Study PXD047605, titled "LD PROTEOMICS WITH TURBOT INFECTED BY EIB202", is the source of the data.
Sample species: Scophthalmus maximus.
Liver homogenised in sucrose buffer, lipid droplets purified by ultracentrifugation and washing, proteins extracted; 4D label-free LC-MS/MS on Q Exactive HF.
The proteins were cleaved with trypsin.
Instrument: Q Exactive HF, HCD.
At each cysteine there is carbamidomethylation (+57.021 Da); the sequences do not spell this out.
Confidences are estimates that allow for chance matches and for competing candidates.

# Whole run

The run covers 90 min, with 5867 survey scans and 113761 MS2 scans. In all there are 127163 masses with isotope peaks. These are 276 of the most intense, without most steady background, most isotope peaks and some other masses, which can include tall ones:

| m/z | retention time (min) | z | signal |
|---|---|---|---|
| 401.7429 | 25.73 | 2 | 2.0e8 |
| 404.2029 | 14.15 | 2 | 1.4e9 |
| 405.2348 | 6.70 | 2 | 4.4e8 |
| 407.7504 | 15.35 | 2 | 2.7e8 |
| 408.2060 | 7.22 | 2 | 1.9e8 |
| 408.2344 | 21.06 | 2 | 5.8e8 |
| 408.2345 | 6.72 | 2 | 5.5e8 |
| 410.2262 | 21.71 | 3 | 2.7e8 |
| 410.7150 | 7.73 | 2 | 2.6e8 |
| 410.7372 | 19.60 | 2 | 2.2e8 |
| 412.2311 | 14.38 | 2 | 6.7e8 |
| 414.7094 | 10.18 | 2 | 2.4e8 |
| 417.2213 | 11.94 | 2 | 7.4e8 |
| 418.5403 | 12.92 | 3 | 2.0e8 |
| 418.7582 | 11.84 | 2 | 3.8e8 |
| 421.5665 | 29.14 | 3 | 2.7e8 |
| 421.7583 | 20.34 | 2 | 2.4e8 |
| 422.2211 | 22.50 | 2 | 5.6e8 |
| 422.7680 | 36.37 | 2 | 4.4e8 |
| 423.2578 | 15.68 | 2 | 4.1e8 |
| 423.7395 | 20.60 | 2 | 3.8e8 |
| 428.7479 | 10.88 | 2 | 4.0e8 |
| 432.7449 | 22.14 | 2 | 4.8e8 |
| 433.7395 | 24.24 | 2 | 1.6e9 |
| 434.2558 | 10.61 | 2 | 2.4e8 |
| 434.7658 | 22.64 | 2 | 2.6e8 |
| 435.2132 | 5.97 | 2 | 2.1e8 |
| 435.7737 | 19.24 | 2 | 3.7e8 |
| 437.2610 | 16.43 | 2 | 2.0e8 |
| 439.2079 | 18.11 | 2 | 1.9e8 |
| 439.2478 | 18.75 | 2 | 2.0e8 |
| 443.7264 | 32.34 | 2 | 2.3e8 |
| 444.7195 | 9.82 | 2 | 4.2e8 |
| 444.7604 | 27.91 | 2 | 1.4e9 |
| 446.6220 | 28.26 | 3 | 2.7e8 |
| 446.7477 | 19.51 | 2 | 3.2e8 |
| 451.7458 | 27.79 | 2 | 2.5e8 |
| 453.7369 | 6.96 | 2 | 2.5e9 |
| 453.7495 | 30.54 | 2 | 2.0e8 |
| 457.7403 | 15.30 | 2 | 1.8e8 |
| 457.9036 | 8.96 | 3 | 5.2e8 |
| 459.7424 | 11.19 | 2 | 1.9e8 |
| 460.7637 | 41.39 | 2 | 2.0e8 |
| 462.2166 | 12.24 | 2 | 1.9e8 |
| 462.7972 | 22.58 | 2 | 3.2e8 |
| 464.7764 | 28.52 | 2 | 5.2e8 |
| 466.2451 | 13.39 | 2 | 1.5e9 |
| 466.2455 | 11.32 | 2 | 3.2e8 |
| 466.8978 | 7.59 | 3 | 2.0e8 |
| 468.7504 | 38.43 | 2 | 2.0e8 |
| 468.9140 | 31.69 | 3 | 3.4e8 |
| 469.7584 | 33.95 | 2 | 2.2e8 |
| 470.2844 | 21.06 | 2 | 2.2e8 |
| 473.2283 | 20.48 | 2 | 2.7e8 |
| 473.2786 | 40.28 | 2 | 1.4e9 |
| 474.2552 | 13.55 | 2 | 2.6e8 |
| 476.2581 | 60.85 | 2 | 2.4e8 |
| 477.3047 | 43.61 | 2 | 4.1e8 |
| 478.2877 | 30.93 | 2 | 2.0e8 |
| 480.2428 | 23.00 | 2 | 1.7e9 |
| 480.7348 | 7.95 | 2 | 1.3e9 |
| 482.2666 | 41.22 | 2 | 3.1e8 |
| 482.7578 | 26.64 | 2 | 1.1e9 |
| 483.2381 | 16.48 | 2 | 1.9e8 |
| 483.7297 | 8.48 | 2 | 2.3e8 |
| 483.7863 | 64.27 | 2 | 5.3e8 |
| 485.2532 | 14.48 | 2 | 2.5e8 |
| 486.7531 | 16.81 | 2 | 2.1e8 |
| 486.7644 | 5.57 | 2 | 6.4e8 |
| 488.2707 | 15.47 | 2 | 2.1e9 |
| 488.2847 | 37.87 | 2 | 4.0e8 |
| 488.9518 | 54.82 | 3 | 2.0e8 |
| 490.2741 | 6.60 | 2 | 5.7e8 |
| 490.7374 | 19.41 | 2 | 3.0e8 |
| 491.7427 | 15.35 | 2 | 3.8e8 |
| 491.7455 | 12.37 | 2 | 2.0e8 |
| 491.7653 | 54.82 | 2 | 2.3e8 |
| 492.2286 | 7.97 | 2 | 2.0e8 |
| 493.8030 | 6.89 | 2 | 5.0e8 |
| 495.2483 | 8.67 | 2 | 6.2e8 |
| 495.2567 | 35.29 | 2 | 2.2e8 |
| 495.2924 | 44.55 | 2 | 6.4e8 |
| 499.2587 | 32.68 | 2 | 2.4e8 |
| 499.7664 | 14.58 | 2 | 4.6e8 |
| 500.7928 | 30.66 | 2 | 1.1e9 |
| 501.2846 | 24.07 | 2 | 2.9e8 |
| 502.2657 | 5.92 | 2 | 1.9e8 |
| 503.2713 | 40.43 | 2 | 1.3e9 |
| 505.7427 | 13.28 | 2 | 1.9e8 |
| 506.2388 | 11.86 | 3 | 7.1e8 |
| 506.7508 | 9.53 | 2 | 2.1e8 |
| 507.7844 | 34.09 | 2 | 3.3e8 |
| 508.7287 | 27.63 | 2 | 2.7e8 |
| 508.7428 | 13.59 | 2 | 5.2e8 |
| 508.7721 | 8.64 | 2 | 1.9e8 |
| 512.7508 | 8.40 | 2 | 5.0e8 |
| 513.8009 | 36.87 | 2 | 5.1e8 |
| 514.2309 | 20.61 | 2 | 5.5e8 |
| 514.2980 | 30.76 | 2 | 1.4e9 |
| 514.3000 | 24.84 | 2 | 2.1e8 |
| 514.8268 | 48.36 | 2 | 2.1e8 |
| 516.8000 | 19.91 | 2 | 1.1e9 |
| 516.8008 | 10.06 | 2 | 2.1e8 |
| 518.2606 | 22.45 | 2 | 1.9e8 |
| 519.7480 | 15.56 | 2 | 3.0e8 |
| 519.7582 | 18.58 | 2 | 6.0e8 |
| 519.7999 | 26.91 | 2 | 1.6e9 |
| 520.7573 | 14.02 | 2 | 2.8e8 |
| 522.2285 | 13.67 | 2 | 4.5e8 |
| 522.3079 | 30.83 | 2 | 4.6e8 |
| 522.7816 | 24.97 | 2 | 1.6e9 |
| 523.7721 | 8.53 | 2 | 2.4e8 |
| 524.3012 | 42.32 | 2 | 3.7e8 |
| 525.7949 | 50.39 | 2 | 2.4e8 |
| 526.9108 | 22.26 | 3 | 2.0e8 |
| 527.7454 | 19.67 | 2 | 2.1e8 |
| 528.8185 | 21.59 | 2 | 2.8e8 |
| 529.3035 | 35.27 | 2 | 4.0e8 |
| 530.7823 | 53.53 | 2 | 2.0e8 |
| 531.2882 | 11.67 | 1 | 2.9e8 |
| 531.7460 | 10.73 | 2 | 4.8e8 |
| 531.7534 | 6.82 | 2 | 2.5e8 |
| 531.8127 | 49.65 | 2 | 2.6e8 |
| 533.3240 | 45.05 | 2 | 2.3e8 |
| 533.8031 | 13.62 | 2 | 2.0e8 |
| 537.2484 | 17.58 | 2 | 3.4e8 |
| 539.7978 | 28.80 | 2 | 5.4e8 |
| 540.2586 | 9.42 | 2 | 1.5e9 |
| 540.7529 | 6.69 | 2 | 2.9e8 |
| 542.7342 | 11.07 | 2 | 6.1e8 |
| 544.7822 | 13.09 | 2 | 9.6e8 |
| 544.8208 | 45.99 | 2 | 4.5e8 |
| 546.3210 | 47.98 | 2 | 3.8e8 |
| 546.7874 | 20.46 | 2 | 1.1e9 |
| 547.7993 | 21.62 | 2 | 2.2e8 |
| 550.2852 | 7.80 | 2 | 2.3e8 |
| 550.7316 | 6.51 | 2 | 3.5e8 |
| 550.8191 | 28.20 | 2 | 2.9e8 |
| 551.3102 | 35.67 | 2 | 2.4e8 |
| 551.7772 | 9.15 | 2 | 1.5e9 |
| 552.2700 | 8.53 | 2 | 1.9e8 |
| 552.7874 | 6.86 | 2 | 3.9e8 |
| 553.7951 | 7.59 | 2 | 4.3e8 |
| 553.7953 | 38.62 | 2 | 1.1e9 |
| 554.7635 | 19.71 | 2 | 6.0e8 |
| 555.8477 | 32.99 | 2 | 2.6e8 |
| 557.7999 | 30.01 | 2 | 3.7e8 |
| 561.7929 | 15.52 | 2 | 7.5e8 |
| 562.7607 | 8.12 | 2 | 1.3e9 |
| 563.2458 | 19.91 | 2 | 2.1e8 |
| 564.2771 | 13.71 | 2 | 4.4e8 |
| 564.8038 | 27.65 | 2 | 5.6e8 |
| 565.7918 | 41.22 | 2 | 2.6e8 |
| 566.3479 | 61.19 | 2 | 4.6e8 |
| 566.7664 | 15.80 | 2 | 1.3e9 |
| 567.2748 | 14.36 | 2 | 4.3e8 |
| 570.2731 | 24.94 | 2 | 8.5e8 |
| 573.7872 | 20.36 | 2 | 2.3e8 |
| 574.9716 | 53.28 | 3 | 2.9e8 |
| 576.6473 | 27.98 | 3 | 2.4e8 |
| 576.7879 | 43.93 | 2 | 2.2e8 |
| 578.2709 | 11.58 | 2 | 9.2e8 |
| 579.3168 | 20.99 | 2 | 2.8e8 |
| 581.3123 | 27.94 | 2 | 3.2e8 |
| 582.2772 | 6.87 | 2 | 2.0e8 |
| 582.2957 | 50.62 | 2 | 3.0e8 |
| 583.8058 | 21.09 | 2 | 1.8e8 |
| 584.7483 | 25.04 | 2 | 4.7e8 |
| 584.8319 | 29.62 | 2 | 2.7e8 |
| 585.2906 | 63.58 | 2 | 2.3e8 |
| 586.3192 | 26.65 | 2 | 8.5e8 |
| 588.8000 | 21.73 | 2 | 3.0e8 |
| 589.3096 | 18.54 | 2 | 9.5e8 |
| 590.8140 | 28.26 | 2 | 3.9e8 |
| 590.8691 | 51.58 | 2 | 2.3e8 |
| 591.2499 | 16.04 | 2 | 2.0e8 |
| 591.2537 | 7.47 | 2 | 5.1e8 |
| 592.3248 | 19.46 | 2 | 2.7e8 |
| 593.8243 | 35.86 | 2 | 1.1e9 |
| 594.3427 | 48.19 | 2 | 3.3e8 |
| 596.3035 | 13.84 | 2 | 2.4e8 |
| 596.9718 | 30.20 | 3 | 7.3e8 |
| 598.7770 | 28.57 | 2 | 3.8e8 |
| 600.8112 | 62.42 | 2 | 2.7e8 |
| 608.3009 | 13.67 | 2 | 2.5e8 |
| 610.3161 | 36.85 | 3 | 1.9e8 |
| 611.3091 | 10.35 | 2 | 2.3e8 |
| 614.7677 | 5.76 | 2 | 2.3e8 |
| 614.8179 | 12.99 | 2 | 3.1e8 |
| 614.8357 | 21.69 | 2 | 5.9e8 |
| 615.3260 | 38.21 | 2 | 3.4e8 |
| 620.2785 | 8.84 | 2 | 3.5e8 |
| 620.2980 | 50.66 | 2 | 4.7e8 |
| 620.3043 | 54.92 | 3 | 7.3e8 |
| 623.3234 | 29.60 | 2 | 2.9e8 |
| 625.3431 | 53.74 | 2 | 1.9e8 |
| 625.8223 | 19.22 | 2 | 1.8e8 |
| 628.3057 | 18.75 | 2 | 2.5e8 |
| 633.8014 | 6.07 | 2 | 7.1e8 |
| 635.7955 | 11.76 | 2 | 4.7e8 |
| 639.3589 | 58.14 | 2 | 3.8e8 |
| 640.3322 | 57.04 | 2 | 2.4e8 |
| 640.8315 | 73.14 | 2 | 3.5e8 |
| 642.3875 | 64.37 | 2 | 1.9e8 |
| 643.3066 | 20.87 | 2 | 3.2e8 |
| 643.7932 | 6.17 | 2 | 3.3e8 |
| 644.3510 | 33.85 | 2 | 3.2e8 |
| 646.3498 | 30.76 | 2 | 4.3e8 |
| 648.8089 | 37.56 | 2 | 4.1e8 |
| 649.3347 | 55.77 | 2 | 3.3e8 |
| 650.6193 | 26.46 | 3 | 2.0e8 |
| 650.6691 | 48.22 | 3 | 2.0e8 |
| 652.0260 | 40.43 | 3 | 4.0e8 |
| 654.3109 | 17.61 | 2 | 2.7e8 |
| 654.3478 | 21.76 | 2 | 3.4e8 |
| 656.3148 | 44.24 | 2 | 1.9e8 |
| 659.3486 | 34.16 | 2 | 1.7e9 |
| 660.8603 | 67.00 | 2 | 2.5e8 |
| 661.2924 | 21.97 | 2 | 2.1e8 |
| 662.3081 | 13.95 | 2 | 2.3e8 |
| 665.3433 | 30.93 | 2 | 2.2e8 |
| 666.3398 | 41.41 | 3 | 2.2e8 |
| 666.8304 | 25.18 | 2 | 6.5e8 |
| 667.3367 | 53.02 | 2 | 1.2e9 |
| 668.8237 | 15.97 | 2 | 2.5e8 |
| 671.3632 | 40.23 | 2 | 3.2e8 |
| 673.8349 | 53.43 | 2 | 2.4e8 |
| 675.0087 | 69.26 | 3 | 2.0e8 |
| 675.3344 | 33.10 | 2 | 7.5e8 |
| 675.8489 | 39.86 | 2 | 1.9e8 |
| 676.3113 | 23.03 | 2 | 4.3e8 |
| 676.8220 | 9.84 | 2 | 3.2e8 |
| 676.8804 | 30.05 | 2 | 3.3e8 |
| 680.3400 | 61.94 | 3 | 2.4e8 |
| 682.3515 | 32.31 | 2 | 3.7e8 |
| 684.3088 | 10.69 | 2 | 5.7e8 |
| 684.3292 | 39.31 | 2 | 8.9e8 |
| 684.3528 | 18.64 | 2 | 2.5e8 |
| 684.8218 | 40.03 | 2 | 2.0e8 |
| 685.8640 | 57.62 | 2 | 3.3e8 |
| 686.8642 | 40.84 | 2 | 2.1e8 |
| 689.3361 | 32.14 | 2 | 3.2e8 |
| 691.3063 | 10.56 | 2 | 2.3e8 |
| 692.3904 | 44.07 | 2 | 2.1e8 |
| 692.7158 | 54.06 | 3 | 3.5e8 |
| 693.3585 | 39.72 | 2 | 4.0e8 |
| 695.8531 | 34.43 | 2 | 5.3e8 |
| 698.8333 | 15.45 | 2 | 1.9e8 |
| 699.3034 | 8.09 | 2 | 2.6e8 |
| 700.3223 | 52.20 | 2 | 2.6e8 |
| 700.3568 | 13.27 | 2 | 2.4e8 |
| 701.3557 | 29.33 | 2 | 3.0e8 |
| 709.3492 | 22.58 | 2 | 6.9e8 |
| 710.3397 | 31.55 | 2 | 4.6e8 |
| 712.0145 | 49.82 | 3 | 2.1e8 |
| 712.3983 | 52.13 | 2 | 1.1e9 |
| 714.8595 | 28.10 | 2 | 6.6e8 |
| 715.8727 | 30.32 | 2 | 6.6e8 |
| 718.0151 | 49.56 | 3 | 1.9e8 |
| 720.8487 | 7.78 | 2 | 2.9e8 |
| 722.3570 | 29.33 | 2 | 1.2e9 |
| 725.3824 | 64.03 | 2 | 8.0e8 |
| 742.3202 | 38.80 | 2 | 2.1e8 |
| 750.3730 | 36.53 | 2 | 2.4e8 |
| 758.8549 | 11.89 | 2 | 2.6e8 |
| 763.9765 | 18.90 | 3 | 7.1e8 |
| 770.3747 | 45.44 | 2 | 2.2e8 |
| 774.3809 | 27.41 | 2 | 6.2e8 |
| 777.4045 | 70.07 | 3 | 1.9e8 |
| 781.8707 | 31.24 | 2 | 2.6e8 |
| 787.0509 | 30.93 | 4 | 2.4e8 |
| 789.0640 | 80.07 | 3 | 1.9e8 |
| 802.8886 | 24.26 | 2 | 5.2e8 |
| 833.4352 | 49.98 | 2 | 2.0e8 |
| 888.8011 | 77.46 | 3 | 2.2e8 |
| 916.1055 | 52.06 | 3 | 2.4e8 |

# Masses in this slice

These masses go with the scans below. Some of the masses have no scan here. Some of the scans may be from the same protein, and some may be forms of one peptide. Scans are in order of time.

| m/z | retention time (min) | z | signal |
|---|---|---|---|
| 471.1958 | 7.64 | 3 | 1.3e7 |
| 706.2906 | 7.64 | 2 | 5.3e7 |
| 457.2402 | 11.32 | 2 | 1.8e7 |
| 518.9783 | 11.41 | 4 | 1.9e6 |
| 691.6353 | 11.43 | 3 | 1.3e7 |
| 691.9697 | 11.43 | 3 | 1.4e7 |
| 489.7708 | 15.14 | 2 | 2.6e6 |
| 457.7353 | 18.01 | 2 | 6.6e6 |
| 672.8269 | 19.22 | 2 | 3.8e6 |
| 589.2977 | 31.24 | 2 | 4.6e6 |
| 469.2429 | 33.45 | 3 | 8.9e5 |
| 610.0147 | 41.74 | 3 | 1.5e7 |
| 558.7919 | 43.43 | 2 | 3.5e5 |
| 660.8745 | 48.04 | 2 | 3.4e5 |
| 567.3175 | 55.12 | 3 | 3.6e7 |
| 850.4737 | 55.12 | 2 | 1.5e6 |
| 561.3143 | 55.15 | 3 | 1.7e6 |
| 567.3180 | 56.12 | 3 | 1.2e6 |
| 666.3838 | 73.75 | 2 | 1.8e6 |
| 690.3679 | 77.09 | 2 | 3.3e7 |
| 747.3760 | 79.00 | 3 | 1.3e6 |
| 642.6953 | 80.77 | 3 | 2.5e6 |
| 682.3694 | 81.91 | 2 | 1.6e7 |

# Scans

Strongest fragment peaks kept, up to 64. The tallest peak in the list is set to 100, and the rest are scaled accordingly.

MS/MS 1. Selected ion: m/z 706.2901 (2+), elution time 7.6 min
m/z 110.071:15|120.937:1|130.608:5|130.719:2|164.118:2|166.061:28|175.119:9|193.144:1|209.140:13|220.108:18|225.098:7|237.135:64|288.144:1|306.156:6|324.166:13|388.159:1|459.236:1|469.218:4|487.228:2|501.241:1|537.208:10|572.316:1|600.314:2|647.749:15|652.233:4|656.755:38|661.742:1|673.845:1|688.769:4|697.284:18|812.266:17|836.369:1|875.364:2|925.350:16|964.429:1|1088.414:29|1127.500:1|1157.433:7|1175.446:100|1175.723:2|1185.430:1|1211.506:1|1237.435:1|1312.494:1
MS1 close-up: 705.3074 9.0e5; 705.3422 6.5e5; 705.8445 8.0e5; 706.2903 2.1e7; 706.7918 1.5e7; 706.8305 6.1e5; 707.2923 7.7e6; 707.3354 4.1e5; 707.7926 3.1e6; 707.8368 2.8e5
Rank 1: VHSYLCDCSDR
How sure: 99%
Labelled peaks:
110.071 → imm. H
175.119 → y1
209.140 → a2
225.098 → int(HS)
237.135 → b2
306.156 → b3-H2O
324.166 → b3
388.159 → int(HSY)
459.236 → a4
469.218 → b4-H2O
487.228 → b4
537.208 → y4
572.316 → a5
600.314 → b5
647.749 → y10-H2O(2+)
652.233 → y5
656.755 → y10(2+)
697.284 → precursor-H2O(2+)
812.266 → y6
875.364 → b7
925.350 → y7
1088.414 → y8
1157.433 → y9-H2O
1175.446 → y9
1312.494 → y10

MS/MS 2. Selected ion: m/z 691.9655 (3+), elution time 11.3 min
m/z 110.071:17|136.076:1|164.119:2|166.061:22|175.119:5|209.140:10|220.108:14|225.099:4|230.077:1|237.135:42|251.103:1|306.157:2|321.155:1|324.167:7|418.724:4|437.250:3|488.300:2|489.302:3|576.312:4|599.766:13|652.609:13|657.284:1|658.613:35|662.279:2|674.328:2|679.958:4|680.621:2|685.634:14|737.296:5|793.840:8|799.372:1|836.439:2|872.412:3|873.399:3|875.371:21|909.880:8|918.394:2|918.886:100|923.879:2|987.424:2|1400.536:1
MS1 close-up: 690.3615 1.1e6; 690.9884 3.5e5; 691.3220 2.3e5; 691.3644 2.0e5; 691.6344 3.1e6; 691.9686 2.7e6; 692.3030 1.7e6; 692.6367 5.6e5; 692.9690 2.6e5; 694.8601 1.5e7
Rank 1: VHSYLCDCSDRNEVYR picked at isotope +1
How sure: 90%
Labelled peaks:
110.071 → imm. H
136.076 → imm. Y
175.119 → y1
209.140 → a2
225.099 → int(HS)
237.135 → b2
251.103 → int(SY)
306.157 → b3-H2O
321.155 → y2-NH3
324.167 → b3
418.724 → y6(2+)
437.250 → y3
599.766 → y9(2+)
657.284 → y10(2+)
658.613 → y15(3+)
685.634 → precursor-H2O(3+)
737.296 → y11(2+)
793.840 → y12(2+)
836.439 → y6
875.371 → b7
909.880 → y14-H2O(2+)
918.886 → y14(2+)
987.424 → y15(2+)

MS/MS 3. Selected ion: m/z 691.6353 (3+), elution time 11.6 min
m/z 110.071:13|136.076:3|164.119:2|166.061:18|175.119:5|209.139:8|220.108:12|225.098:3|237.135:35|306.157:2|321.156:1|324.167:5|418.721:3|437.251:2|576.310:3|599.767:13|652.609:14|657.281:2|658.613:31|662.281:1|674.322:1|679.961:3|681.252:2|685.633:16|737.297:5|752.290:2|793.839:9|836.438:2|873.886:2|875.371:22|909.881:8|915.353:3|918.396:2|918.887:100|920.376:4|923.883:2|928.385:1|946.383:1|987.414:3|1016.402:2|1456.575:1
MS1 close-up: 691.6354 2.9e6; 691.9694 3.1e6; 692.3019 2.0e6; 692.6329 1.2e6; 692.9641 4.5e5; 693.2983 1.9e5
Against scan 1, the neutral mass is about 661.32 Da heavier. The peaks in common include that scan's b2, b3, b7 and y1. Moved by the same mass, divided by the ion's charge: scan 1's y10(2+) to 987.414 (y15(2+) here).
Rank 1: VHSYLCDCSDRNEVYR
How sure: 99%
Labelled peaks:
110.071 → imm. H
136.076 → imm. Y
175.119 → y1
209.139 → a2
225.098 → int(HS)
237.135 → b2
306.157 → b3-H2O
321.156 → y2-NH3
324.167 → b3
418.721 → y6(2+)
437.251 → y3
599.767 → y9(2+)
657.281 → y10(2+)
658.613 → y15(3+)
685.633 → precursor-H2O(3+)
737.297 → y11(2+)
793.839 → y12(2+)
836.438 → y6
875.371 → b7
909.881 → y14-H2O(2+)
918.887 → y14(2+)
987.414 → y15(2+)

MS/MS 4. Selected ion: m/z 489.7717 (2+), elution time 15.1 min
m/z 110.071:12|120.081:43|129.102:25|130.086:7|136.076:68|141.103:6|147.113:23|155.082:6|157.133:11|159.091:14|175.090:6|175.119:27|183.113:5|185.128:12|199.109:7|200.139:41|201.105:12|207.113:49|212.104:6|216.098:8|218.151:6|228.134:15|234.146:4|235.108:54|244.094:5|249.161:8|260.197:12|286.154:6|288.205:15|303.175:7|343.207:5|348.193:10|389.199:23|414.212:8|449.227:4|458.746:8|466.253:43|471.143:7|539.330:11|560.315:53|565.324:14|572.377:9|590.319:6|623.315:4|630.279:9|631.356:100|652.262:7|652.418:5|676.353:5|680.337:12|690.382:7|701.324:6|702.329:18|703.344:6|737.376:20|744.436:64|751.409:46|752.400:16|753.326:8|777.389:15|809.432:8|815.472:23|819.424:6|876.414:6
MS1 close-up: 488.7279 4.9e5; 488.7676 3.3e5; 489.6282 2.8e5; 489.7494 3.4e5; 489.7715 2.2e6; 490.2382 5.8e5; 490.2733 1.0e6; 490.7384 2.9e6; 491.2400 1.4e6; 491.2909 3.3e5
Rank 1: YAIAASVQR
How sure: 99%
Labelled peaks:
136.076 → imm. Y
157.133 → int(AI-CO)
175.119 → y1
185.128 → int(AI)
200.139 → int(VQ-CO)
207.113 → a2
228.134 → int(VQ)
235.108 → b2
286.154 → y2-NH3
303.175 → y2
348.193 → b3
560.315 → y5
631.356 → y6
744.436 → y7
815.472 → y8

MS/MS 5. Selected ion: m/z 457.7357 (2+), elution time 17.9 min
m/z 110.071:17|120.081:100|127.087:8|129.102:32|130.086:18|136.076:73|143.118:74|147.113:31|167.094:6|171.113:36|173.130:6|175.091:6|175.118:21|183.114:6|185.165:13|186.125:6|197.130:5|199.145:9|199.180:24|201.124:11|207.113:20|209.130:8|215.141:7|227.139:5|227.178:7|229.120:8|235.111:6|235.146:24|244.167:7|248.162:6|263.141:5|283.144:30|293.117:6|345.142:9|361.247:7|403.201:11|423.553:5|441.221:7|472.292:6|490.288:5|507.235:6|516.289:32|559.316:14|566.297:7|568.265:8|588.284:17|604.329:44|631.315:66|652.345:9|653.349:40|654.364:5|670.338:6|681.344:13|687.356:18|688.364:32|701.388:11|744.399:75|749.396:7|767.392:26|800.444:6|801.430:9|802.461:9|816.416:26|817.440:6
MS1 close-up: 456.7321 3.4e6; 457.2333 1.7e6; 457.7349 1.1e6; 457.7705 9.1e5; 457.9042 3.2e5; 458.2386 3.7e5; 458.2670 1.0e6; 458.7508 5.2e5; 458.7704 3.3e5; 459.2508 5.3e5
Rank 1: FYTDQLK
How sure: 40%
Alternatives: FYLQDTK (confidence 20%)
Labelled peaks, taking the likeliest candidate:
120.081 → imm. F
129.102 → y1-H2O
130.086 → y1-NH3
136.076 → imm. Y
147.113 → y1
283.144 → a2
345.142 → int(TDQ)
604.329 → y5
749.396 → y6-H2O
767.392 → y6
Likely also present: VYYELTK [z=2] - y2 248.162, b2 263.141, y3 361.247, y4 490.288, y5 653.349, y6 816.416

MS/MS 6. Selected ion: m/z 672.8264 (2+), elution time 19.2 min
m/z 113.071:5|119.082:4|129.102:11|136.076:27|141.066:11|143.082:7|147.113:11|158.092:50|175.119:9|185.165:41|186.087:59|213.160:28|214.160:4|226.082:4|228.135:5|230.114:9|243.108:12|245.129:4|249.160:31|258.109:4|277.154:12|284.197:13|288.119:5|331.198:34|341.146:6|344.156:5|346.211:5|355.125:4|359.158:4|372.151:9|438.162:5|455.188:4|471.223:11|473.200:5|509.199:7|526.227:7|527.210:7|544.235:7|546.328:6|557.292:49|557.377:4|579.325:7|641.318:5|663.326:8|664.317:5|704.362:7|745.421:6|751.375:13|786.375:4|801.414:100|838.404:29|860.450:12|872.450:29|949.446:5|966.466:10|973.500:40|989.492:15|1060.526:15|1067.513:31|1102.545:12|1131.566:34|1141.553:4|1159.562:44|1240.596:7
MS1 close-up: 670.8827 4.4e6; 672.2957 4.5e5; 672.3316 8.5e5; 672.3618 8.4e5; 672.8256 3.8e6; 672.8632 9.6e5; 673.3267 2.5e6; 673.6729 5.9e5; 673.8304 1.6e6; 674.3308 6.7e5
Rank 1: NAGETAPFPEPSK
How sure: 99%
Labelled peaks:
129.102 → y1-H2O
147.113 → y1
158.092 → a2
186.087 → b2
226.082 → b3-NH3
243.108 → b3
245.129 → int(PF)
258.109 → int(AGE)
288.119 → int(GET)
331.198 → y3
344.156 → a4
355.125 → b4-NH3
359.158 → int(AGET)
372.151 → b4
455.188 → b5-H2O
471.223 → int(PFPE)
473.200 → b5
526.227 → b6-H2O
527.210 → b6-NH3
544.235 → b6
557.292 → y5
664.317 → precursor-NH3(2+)
704.362 → y6
801.414 → y7
872.450 → y8
973.500 → y9
1102.545 → y10
1141.553 → y11-H2O
1159.562 → y11
Likely also present: LVAAEDAQSLAQK [z=2] - b2 213.160, b3 284.197, y3 346.211, y5 546.328, y7 745.421, y8 860.450, y9 989.492, y10 1060.526, y11 1131.566

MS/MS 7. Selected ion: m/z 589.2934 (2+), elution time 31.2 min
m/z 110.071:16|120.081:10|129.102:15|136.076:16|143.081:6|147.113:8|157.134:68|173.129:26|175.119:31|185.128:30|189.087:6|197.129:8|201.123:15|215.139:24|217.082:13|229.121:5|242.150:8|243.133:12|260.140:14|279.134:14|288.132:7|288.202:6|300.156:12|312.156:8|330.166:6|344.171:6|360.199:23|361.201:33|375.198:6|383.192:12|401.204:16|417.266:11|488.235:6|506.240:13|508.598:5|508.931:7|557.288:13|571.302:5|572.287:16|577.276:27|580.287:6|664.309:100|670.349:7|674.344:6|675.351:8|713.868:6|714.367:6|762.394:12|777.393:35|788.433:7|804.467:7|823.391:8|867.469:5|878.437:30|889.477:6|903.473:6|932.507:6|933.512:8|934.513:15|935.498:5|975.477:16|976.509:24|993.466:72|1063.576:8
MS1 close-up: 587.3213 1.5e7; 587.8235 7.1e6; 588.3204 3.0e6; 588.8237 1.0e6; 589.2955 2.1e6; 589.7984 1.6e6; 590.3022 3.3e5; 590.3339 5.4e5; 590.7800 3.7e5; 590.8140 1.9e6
Rank 1: ALDTLSAMAER
How sure: 90%
Labelled peaks:
157.134 → a2
173.129 → int(LS-CO)
175.119 → y1
185.128 → b2
189.087 → int(DT-CO)
197.129 → int(TL-H2O)
201.123 → int(LS)
215.139 → int(TL)
217.082 → int(DT)
300.156 → b3
312.156 → int(LDT-H2O)
330.166 → int(LDT)
375.198 → y3
383.192 → b4-H2O
401.204 → b4
506.240 → y4
577.276 → y5
580.287 → precursor-H2O(2+)
664.309 → y6
777.393 → y7
878.437 → y8
993.466 → y9

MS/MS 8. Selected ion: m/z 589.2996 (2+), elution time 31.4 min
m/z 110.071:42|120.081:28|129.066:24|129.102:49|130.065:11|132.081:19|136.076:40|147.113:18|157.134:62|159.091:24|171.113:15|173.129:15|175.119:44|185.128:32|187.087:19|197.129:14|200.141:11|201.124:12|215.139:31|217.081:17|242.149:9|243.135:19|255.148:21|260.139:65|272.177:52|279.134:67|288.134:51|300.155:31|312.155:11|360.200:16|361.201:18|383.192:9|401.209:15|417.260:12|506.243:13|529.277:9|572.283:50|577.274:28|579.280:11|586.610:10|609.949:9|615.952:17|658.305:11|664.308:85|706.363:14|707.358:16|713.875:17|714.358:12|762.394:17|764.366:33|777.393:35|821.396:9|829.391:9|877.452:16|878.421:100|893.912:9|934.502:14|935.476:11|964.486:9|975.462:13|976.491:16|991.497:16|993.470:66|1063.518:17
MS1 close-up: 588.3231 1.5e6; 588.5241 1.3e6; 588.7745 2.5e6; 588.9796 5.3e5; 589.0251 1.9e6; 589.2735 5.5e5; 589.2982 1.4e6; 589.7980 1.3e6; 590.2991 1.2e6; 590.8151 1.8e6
Same precursor as scan 7 and at about the same time. Recurring here: that scan's b2, b3, y1, y4, y5, y6, y7 and y9.
Rank 1: ALDTLSAMAER
How sure: 99%
Labelled peaks:
157.134 → a2
175.119 → y1
185.128 → b2
300.155 → b3
383.192 → b4-H2O
506.243 → y4
577.274 → y5
664.308 → y6
777.393 → y7
975.462 → y9-H2O
993.470 → y9

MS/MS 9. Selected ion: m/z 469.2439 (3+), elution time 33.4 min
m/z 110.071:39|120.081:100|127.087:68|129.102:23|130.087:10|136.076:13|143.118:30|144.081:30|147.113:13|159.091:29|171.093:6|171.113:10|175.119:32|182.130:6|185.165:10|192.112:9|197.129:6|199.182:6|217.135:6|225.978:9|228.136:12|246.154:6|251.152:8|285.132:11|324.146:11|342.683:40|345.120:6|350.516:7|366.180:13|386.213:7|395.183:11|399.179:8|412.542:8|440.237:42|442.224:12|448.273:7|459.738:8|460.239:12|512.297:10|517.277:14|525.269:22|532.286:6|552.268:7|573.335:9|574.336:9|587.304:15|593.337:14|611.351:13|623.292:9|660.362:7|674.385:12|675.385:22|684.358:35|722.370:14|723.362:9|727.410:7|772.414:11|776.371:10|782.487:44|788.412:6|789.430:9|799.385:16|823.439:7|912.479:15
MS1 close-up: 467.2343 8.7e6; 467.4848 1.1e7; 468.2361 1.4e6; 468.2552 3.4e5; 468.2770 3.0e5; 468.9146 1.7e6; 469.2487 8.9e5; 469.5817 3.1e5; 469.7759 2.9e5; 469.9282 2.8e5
Rank 1: VAWHIDPFGHAR
How sure: 99%
Labelled peaks:
110.071 → imm. H
120.081 → imm. F
143.118 → a2
159.091 → imm. W
171.113 → b2
175.119 → y1
192.112 → y3(2+)
246.154 → y2
251.152 → int(HI)
324.146 → int(WH)
342.683 → y6(2+)
350.516 → y9(3+)
366.180 → int(HID)
395.183 → int(AWH)
412.542 → y10(3+)
440.237 → y4
525.269 → y9(2+)
587.304 → y5
684.358 → y6
722.370 → b6
799.385 → y7
912.479 → y8

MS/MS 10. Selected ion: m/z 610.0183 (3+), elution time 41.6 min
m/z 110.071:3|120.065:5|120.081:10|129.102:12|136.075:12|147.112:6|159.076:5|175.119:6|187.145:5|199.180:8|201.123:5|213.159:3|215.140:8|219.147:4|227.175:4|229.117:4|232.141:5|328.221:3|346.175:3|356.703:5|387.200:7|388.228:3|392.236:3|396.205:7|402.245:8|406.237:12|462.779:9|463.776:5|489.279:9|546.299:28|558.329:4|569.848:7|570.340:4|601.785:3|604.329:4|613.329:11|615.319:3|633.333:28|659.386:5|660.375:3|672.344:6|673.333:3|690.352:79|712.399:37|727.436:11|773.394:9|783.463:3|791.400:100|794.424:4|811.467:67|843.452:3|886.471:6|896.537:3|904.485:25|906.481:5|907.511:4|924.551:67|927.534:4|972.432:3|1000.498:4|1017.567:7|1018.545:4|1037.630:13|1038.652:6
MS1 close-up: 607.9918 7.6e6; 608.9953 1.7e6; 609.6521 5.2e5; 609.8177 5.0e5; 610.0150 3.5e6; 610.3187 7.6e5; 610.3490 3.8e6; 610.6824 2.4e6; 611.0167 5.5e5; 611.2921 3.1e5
Rank 1: KNIAGEVVLITGSGSGIGR
How sure: 90%
Labelled peaks:
159.076 → int(TG)
175.119 → y1
187.145 → int(IT-CO)
199.180 → int(LI-CO)
201.123 → int(EV-CO)
213.159 → int(VL)
215.140 → int(IT)
227.175 → int(LI)
229.117 → int(EV)
232.141 → y2
328.221 → int(LIT)
356.703 → b7(2+)
387.200 → y9-H2O(2+)
396.205 → y9(2+)
402.245 → y4
406.237 → b8(2+)
462.779 → b9(2+)
489.279 → y5
546.299 → y6
569.848 → b11(2+)
613.329 → b6
615.319 → y7-H2O
633.333 → y7
672.344 → y8-H2O
690.352 → y8
712.399 → b7
773.394 → y9-H2O
791.400 → y9
811.467 → b8
886.471 → y10-H2O
904.485 → y10
924.551 → b9
1017.567 → y11
1037.630 → b10

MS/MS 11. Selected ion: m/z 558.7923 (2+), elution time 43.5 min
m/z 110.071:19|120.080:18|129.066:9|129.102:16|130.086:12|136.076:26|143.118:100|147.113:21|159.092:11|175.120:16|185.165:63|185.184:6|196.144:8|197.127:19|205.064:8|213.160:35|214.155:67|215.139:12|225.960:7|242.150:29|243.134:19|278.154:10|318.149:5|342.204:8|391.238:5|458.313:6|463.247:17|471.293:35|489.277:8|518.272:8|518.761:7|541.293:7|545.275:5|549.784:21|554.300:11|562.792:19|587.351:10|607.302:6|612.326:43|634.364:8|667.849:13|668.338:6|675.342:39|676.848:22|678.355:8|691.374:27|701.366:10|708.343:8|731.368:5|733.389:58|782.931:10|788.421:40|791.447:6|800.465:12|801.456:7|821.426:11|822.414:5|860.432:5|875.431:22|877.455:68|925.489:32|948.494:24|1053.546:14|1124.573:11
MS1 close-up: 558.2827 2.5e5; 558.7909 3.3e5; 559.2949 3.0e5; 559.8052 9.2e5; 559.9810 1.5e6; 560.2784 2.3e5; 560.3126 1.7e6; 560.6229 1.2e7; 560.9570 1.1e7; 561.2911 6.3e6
Rank 1: QLSSFYLMK
How sure: 99%
Labelled peaks:
120.080 → imm. F
129.102 → y1-H2O
130.086 → y1-NH3
136.076 → imm. Y
147.113 → y1
214.155 → a2
242.150 → b2
278.154 → y2
391.238 → y3
545.275 → b5-H2O
549.784 → precursor-H2O(2+)
554.300 → y4
701.366 → y5
708.343 → b6-H2O
821.426 → b7-H2O
822.414 → b7-NH3
875.431 → y7

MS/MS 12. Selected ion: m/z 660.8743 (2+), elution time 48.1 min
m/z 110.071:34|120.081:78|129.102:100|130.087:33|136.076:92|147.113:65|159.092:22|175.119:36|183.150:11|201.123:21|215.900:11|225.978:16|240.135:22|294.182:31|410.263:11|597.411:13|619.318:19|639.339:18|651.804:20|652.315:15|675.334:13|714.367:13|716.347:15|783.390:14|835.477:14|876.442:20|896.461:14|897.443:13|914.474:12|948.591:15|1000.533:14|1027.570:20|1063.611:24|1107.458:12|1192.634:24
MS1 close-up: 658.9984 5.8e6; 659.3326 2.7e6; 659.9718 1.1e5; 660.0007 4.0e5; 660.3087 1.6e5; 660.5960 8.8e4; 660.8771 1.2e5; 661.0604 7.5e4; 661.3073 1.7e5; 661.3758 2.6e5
Rank 1: KEDIVESIIFK
How sure: 99%
Labelled peaks:
120.081 → imm. F
129.102 → y1-H2O
130.087 → y1-NH3
147.113 → y1
201.123 → int(SI)
240.135 → b2-H2O
294.182 → y2
714.367 → b6
783.390 → b7-H2O
835.477 → y7
896.461 → b8-H2O
897.443 → b8-NH3
914.474 → b8
948.591 → y8
1027.570 → b9
1063.611 → y9
1192.634 → y10

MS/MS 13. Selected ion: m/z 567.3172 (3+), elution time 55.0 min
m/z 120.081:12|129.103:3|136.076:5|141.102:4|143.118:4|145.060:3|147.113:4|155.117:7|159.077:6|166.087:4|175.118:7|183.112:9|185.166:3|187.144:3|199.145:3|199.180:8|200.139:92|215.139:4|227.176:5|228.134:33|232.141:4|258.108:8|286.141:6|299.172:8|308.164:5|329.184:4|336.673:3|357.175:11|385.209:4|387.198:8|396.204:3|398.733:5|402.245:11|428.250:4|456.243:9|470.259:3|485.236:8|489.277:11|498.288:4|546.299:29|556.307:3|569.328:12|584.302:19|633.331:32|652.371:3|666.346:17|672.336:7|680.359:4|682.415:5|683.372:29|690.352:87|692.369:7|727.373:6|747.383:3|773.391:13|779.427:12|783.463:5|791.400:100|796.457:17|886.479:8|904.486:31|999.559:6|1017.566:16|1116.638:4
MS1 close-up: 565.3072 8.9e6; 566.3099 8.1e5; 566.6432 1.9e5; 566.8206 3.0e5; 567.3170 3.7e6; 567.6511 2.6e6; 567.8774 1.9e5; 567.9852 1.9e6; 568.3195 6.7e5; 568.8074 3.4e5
Compared with scan 10, the neutral mass is about 128.10 Da lighter. The peaks in common include scan 10's y5, y6, y7, y8, y9, y9(2+), y10 and y11. Shifted by that mass: scan 10's b6 to 485.236 (b5 here), b7 to 584.302 (b6 here), b8 to 683.372 (b7 here), b9 to 796.457 (b8 here).
Rank 1: NIAGEVVLITGSGSGIGR
How sure: 99%
Labelled peaks:
145.060 → int(GS)
159.077 → int(TG)
175.118 → y1
187.144 → int(IT-CO)
199.145 → int(VV)
199.180 → int(LI-CO)
200.139 → a2
215.139 → int(IT)
227.176 → int(LI)
228.134 → b2
232.141 → y2
258.108 → int(AGE)
286.141 → int(GEV)
299.172 → b3
308.164 → y7-H2O(2+)
336.673 → y8-H2O(2+)
357.175 → int(AGEV)
385.209 → int(GEVV)
387.198 → y9-H2O(2+)
396.204 → y9(2+)
402.245 → y4
485.236 → b5
489.277 → y5
546.299 → y6
556.307 → a6
584.302 → b6
633.331 → y7
666.346 → b7-NH3
672.336 → y8-H2O
683.372 → b7
690.352 → y8
773.391 → y9-H2O
779.427 → b8-NH3
791.400 → y9
796.457 → b8
886.479 → y10-H2O
904.486 → y10
999.559 → y11-H2O
1017.566 → y11
1116.638 → y12

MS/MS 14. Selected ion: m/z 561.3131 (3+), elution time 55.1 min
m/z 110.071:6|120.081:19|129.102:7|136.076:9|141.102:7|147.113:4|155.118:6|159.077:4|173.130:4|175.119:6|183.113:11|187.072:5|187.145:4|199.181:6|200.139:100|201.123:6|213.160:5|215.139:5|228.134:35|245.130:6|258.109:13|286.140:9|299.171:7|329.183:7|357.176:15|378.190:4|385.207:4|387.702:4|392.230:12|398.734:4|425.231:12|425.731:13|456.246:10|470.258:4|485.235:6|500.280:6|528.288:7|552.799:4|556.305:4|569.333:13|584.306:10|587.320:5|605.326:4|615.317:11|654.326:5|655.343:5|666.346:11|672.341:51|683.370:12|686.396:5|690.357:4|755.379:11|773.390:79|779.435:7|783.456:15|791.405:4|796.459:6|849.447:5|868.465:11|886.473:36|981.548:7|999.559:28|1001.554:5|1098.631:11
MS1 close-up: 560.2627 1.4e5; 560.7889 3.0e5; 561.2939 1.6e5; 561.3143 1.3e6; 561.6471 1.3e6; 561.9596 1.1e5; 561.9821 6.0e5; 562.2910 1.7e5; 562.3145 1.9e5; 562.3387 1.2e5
Rank 1: unidentified

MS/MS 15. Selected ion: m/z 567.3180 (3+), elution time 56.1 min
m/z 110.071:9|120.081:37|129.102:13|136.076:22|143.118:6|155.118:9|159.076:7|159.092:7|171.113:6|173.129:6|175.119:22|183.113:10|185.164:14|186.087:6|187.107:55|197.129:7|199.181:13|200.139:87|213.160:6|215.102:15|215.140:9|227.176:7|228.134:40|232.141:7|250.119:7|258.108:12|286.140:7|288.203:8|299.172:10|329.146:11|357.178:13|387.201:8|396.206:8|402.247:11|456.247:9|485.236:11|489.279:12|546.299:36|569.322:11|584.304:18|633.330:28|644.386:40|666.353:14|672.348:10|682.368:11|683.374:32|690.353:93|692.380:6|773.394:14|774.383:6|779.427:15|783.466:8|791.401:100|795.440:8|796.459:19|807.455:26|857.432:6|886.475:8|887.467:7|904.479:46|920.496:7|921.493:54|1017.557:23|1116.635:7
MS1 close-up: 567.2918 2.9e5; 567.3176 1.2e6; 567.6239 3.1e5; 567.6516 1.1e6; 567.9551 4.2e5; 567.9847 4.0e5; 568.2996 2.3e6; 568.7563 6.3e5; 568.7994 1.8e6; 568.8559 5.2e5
Same precursor as scan 13. Shared peaks include that scan's y5, y6, y7, y8, y9, y9(2+), y10 and y12.
Rank 1: NIAGEVVLITGSGSGIGR
How sure: 99%
Labelled peaks:
143.118 → int(GI-CO)
159.076 → int(TG)
171.113 → int(GI)
175.119 → y1
185.164 → int(VL-CO)
197.129 → int(IT-H2O)
199.181 → int(LI-CO)
200.139 → a2
213.160 → int(VL)
215.140 → int(IT)
227.176 → int(LI)
228.134 → b2
232.141 → y2
258.108 → int(AGE)
286.140 → int(GEV)
299.172 → b3
357.178 → int(AGEV)
387.201 → y9-H2O(2+)
396.206 → y9(2+)
402.247 → y4
485.236 → b5
489.279 → y5
546.299 → y6
584.304 → b6
633.330 → y7
672.348 → y8-H2O
683.374 → b7
690.353 → y8
692.380 → y15-H2O(2+)
773.394 → y9-H2O
779.427 → b8-NH3
791.401 → y9
796.459 → b8
886.475 → y10-H2O
904.479 → y10
1116.635 → y12
Likely also present: DVNYGWLIR [z=2] - b2 215.102, y2 288.203, b3 329.146, y5 644.386, y6 807.455, y7 921.493

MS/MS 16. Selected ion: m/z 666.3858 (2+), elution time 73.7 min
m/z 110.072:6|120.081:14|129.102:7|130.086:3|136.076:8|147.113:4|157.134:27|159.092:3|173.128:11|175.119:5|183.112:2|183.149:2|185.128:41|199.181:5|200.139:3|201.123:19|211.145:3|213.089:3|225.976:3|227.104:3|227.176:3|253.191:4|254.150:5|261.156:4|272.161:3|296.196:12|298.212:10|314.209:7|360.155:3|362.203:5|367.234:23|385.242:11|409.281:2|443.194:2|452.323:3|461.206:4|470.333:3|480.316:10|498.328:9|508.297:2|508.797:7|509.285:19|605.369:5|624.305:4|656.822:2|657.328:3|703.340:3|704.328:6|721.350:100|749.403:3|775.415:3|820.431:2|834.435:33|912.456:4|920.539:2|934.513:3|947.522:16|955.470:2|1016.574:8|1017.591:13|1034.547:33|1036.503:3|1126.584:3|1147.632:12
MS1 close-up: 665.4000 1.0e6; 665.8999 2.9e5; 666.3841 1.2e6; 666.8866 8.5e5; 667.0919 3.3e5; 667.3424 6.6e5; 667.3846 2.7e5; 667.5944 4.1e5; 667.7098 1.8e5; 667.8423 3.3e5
Rank 1: ALLSLIPDFTNK
How sure: 99%
Labelled peaks:
120.081 → imm. F
129.102 → y1-H2O
130.086 → y1-NH3
147.113 → y1
157.134 → a2
173.128 → int(LS-CO)
183.112 → int(LS-H2O)
183.149 → int(IP-CO)
185.128 → b2
199.181 → int(LL-CO)
201.123 → int(LS)
211.145 → int(IP)
213.089 → int(PD)
227.176 → int(LL)
261.156 → y2
296.196 → int(LLS-H2O)
298.212 → b3
314.209 → int(LLS)
360.155 → int(PDF)
362.203 → y3
367.234 → b4-H2O
385.242 → b4
461.206 → int(PDFT)
470.333 → a5
480.316 → b5-H2O
498.328 → b5
624.305 → y5
703.340 → y6-H2O
704.328 → y6-NH3
721.350 → y6
834.435 → y7
947.522 → y8
1034.547 → y9
1147.632 → y10

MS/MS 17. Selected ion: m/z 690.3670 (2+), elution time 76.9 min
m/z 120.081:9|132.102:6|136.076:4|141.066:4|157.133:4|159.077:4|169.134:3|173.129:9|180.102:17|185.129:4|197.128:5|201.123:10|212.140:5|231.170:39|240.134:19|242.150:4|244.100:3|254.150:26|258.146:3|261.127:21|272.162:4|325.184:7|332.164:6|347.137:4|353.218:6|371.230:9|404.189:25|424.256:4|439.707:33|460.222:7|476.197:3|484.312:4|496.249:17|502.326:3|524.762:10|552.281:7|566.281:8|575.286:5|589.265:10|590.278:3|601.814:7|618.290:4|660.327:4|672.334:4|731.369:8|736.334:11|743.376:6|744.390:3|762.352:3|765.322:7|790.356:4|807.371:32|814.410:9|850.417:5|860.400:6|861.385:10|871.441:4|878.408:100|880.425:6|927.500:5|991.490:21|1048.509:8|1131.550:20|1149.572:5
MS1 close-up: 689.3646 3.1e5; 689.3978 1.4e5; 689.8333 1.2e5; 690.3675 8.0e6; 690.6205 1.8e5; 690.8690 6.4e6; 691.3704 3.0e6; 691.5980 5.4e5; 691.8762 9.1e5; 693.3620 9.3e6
Rank 1: LM(+15.99)AQEFAALGTVL
How sure: 99%
Labelled peaks:
120.081 → imm. F
132.102 → y1
141.066 → int(GT-H2O)
157.133 → int(AL-CO)
159.077 → int(GT)
173.129 → int(TV-CO)
185.129 → int(AL)
197.128 → b2-CH4SO
201.123 → int(TV)
231.170 → y2
240.134 → int(GTV-H2O)
242.150 → int(ALG)
254.150 → int(LGT-H2O)
258.146 → int(GTV)
261.127 → b2
272.162 → int(LGT)
332.164 → b3
347.137 → int(M(+15.99)AQ)
371.230 → y4-H2O
460.222 → b4
484.312 → y5-H2O
502.326 → y5
589.265 → b5
672.334 → b6-CH4SO
736.334 → b6
743.376 → b7-CH4SO
807.371 → b7
814.410 → b8-CH4SO
850.417 → a8
860.400 → b8-H2O
861.385 → b8-NH3
878.408 → b8
927.500 → b9-CH4SO
991.490 → b9
1048.509 → b10
1131.550 → b11-H2O

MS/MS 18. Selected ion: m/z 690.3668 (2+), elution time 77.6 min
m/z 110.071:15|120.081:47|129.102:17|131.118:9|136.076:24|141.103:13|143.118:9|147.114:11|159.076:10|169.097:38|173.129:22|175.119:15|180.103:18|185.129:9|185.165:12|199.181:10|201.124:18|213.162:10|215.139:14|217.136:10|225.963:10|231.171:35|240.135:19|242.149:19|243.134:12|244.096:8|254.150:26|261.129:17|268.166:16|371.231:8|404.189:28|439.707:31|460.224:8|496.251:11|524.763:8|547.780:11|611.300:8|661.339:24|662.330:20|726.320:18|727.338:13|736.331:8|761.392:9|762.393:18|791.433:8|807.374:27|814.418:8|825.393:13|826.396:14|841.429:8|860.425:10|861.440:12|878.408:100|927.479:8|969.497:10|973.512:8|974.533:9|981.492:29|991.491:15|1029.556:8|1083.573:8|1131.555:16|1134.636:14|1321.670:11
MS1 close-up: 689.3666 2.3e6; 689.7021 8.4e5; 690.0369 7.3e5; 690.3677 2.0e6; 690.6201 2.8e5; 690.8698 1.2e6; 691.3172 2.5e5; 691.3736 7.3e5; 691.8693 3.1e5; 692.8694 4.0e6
Same precursor as scan 17. Recurring here: that scan's b2, b4, b6, b7, b8, b9 and y2.
Rank 1: LM(+15.99)AQEFAALGTVL
How sure: 99%
Labelled peaks:
120.081 → imm. F
213.162 → y2-H2O
231.171 → y2
242.149 → int(ALG)
261.129 → b2
268.166 → b3-CH4SO
371.231 → y4-H2O
460.224 → b4
736.331 → b6
807.374 → b7
878.408 → b8
991.491 → b9
1131.555 → b11-H2O

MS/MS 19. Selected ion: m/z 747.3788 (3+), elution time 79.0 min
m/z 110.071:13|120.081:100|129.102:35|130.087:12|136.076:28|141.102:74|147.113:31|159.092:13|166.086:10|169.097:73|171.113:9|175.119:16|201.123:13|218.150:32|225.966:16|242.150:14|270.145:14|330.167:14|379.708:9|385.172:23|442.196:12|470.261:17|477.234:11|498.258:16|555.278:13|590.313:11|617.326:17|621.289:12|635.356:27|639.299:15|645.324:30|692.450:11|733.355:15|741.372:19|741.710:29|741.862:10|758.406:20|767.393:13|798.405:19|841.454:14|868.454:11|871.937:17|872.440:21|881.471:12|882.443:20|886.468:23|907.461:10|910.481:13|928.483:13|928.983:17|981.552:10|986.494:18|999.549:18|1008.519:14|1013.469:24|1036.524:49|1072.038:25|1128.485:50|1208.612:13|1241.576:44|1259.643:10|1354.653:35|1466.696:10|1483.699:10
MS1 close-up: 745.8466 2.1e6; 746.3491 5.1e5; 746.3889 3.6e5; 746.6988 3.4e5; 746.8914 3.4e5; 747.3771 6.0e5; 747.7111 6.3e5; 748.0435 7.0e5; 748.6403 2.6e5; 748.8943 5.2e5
Rank 1: PATDLFLQLLDMDKYEEAK
How sure: 99%
Labelled peaks:
120.081 → imm. F
129.102 → y1-H2O
130.087 → y1-NH3
136.076 → imm. Y
141.102 → a2
147.113 → y1
169.097 → b2
201.123 → y2-NH3
218.150 → y2
242.150 → a3
270.145 → b3
330.167 → y3-NH3
385.172 → b4
470.261 → a5
477.234 → int(TDLF)
498.258 → b5
617.326 → a6
621.289 → y10(2+)
639.299 → y5
645.324 → b6
733.355 → y12-NH3(2+)
741.372 → precursor-H2O(3+)
741.710 → precursor-NH3(3+)
741.862 → y12(2+)
758.406 → b7
767.393 → y6
798.405 → y13(2+)
868.454 → b8-H2O
871.937 → y14(2+)
872.440 → y14(2+) M+1
886.468 → b8
928.483 → y15(2+)
928.983 → y15(2+) M+1
999.549 → b9
1013.469 → y8
1036.524 → y17(2+)
1072.038 → y18(2+)
1128.485 → y9
1241.576 → y10
1354.653 → y11

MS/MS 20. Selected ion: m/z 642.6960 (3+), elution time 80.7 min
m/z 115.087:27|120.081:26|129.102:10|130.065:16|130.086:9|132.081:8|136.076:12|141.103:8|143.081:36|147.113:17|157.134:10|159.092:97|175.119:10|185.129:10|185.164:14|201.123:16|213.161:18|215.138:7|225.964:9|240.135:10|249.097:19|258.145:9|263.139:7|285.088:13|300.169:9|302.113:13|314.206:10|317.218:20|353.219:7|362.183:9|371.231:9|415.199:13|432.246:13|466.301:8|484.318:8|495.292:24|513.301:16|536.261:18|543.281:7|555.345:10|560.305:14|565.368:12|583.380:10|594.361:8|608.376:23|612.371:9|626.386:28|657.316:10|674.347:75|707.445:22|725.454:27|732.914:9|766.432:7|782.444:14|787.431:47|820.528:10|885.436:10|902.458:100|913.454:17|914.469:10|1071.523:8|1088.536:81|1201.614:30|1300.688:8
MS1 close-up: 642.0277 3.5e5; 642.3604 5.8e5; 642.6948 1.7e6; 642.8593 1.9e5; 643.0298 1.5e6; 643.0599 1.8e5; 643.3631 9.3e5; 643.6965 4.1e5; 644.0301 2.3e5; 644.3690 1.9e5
Rank 1: AALGTVLVLWDINQDGLK
How sure: 99%
Labelled peaks:
115.087 → a2
129.102 → y1-H2O
130.086 → y1-NH3
143.081 → b2
147.113 → y1
157.134 → int(AL-CO)
159.092 → imm. W
185.129 → int(AL)
185.164 → int(VL-CO)
201.123 → int(TV)
213.161 → int(VL)
240.135 → int(GTV-H2O)
258.145 → int(GTV)
300.169 → int(LW)
302.113 → int(WD)
314.206 → int(TVL)
317.218 → y3
371.231 → int(LGTV)
415.199 → int(LWD)
432.246 → y4
495.292 → b6-H2O
513.301 → b6
536.261 → y9-NH3(2+)
543.281 → y5-NH3
560.305 → y5
608.376 → b7-H2O
626.386 → b7
657.316 → y6-NH3
674.347 → y6
707.445 → b8-H2O
725.454 → b8
787.431 → y7
820.528 → b9-H2O
885.436 → y8-NH3
902.458 → y8
1088.536 → y9
1201.614 → y10
1300.688 → y11

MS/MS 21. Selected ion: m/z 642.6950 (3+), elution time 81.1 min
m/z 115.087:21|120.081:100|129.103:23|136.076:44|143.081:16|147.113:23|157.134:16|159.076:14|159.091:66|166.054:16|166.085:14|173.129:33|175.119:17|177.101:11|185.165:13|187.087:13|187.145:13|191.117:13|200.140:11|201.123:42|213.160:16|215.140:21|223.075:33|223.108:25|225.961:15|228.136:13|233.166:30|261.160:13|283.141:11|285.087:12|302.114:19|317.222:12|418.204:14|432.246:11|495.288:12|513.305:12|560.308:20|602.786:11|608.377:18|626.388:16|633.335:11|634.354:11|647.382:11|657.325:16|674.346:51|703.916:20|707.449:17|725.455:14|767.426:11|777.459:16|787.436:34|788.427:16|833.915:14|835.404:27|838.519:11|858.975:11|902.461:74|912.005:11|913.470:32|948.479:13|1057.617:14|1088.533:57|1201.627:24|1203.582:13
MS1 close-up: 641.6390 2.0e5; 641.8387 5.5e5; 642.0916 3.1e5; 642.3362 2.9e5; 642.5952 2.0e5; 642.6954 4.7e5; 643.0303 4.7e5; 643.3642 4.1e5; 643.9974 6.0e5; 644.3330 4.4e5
Same precursor as scan 20 and at about the same time. The peaks in common include that scan's y3, y4, y5, y6, y7, y8, y9 and y10.
Rank 1: AALGTVLVLWDINQDGLK
How sure: 99%
Labelled peaks:
115.087 → a2
129.103 → y1-H2O
143.081 → b2
147.113 → y1
159.091 → imm. W
317.222 → y3
432.246 → y4
495.288 → b6-H2O
513.305 → b6
560.308 → y5
608.377 → b7-H2O
626.388 → b7
657.325 → y6-NH3
674.346 → y6
707.449 → b8-H2O
725.455 → b8
787.436 → y7
902.461 → y8
1088.533 → y9
1201.627 → y10

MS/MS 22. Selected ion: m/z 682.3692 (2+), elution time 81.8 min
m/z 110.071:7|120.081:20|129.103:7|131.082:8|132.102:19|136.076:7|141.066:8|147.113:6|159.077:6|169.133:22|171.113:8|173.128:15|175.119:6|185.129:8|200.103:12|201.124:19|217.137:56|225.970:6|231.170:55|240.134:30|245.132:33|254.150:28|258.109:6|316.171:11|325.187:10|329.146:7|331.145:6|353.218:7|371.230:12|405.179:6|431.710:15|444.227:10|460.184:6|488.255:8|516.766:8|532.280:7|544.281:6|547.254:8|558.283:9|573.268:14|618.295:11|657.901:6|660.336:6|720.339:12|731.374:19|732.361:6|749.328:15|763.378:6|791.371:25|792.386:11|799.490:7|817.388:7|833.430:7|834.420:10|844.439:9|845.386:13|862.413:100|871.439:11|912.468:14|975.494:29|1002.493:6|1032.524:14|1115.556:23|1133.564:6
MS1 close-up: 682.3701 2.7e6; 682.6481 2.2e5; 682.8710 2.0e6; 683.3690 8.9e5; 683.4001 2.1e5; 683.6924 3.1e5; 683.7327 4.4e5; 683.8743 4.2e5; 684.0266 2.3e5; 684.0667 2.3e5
Relative to scan 18, this peptide measures about 16.00 Da lighter. Recurring here: that scan's y2. Shifted by that mass: scan 18's b2 to 245.132, b4 to 444.227, b6 to 720.339, b7 to 791.371, b8 to 862.413.
Rank 1: LMAQEFAALGTVL
How sure: 99%
Labelled peaks:
120.081 → imm. F
131.082 → int(GT-CO)
132.102 → y1
141.066 → int(GT-H2O)
159.077 → int(GT)
171.113 → int(LG)
173.128 → int(TV-CO)
185.129 → int(AL)
200.103 → int(AQ)
201.124 → int(TV)
217.137 → a2
231.170 → y2
245.132 → b2
258.109 → int(QE)
316.171 → b3
329.146 → int(AQE)
331.145 → int(MAQ)
371.230 → y4-H2O
405.179 → int(QEF)
444.227 → b4
460.184 → int(MAQE)
573.268 → b5
720.339 → b6
763.378 → a7
791.371 → b7
834.420 → a8
845.386 → b8-NH3
862.413 → b8
975.494 → b9
1032.524 → b10
1115.556 → b11-H2O
1133.564 → b11

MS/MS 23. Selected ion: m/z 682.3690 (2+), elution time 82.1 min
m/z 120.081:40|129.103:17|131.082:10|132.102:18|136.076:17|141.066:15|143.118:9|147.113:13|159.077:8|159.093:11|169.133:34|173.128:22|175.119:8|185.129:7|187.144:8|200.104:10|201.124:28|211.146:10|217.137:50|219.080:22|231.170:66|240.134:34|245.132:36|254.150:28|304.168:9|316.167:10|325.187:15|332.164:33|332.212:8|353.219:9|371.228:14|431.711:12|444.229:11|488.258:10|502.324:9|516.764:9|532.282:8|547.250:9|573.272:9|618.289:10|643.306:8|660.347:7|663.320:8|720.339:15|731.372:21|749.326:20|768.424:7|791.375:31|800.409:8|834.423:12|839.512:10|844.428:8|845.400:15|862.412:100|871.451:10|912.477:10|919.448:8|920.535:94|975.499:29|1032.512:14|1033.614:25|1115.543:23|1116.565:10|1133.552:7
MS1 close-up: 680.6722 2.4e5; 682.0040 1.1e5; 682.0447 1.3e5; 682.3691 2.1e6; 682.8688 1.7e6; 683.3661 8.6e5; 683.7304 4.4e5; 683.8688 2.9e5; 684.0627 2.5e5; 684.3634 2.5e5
Same precursor as scan 22 and at about the same time. Recurring here: that scan's b5, b6, b7, b8, b9, b10, y1 and y2.
Rank 1: LMAQEFAALGTVL
How sure: 99%
Labelled peaks:
120.081 → imm. F
131.082 → int(GT-CO)
132.102 → y1
141.066 → int(GT-H2O)
159.077 → int(GT)
173.128 → int(TV-CO)
185.129 → int(AL)
200.104 → int(AQ)
201.124 → int(TV)
217.137 → a2
231.170 → y2
245.132 → b2
316.167 → b3
371.228 → y4-H2O
444.229 → b4
502.324 → y5
573.272 → b5
720.339 → b6
791.375 → b7
834.423 → a8
862.412 → b8
975.499 → b9
1032.512 → b10
1115.543 → b11-H2O

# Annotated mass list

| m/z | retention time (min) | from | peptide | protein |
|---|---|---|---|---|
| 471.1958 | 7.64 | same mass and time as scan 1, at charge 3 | VHSYLCDCSDR | sdr16c5a |
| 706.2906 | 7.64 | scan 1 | VHSYLCDCSDR | sdr16c5a |
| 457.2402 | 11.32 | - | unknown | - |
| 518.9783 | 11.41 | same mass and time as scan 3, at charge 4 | VHSYLCDCSDRNEVYR | sdr16c5a |
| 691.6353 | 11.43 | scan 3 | VHSYLCDCSDRNEVYR | sdr16c5a |
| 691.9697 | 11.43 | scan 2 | VHSYLCDCSDRNEVYR picked at isotope +1 | sdr16c5a |
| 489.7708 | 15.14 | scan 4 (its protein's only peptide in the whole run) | YAIAASVQR | Putative solute carrier family 25 member 46 (A0A2U9CGD1) (rests on one peptide) |
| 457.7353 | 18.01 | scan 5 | FYTDQLK (only a guess) | LRPPRC, if the peptide is right |
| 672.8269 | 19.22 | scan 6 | NAGETAPFPEPSK | LRPPRC |
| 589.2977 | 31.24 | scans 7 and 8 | ALDTLSAMAER | LRPPRC |
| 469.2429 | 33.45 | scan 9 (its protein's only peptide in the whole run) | VAWHIDPFGHAR | man2b1 (rests on one peptide) |
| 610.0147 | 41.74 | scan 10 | KNIAGEVVLITGSGSGIGR | sdr16c5a |
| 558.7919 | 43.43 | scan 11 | QLSSFYLMK | LRPPRC |
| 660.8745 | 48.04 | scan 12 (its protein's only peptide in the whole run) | KEDIVESIIFK | Sm domain-containing protein (A0A6A4SSQ2) (rests on one peptide) |
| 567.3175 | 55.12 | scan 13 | NIAGEVVLITGSGSGIGR | sdr16c5a |
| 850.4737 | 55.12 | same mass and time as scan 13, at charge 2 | NIAGEVVLITGSGSGIGR | sdr16c5a |
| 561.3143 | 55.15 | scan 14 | unknown | - |
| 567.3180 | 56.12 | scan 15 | NIAGEVVLITGSGSGIGR | sdr16c5a |
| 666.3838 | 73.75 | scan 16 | ALLSLIPDFTNK | LRPPRC |
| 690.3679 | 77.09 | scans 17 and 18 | LM(+15.99)AQEFAALGTVL | sdr16c5a |
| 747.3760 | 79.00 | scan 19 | PATDLFLQLLDMDKYEEAK | LRPPRC |
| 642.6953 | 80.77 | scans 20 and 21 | AALGTVLVLWDINQDGLK | sdr16c5a |
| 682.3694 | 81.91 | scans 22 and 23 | LMAQEFAALGTVL | sdr16c5a |

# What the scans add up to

- Scans 1, 2, 3, 10, 13, 15, 17, 18, 20, 21, 22 and 23: 6 peptides of Putative epidermal retinol dehydrogenase 2 (sdr16c5a, A0A2U9BM19). These scans cover residues 32-74 and 88-103 of its 306 residues.
- Scans 6, 7, 8, 11, 16 and 19: 5 peptides of Leucine rich pentatricopeptide repeat containing (LRPPRC, A0A8D3CHV6). These scans cover residues 1265-1275, 1285-1303, 1338-1358 and 1397-1409 of its 1425 residues. Scan 5 may belong here too.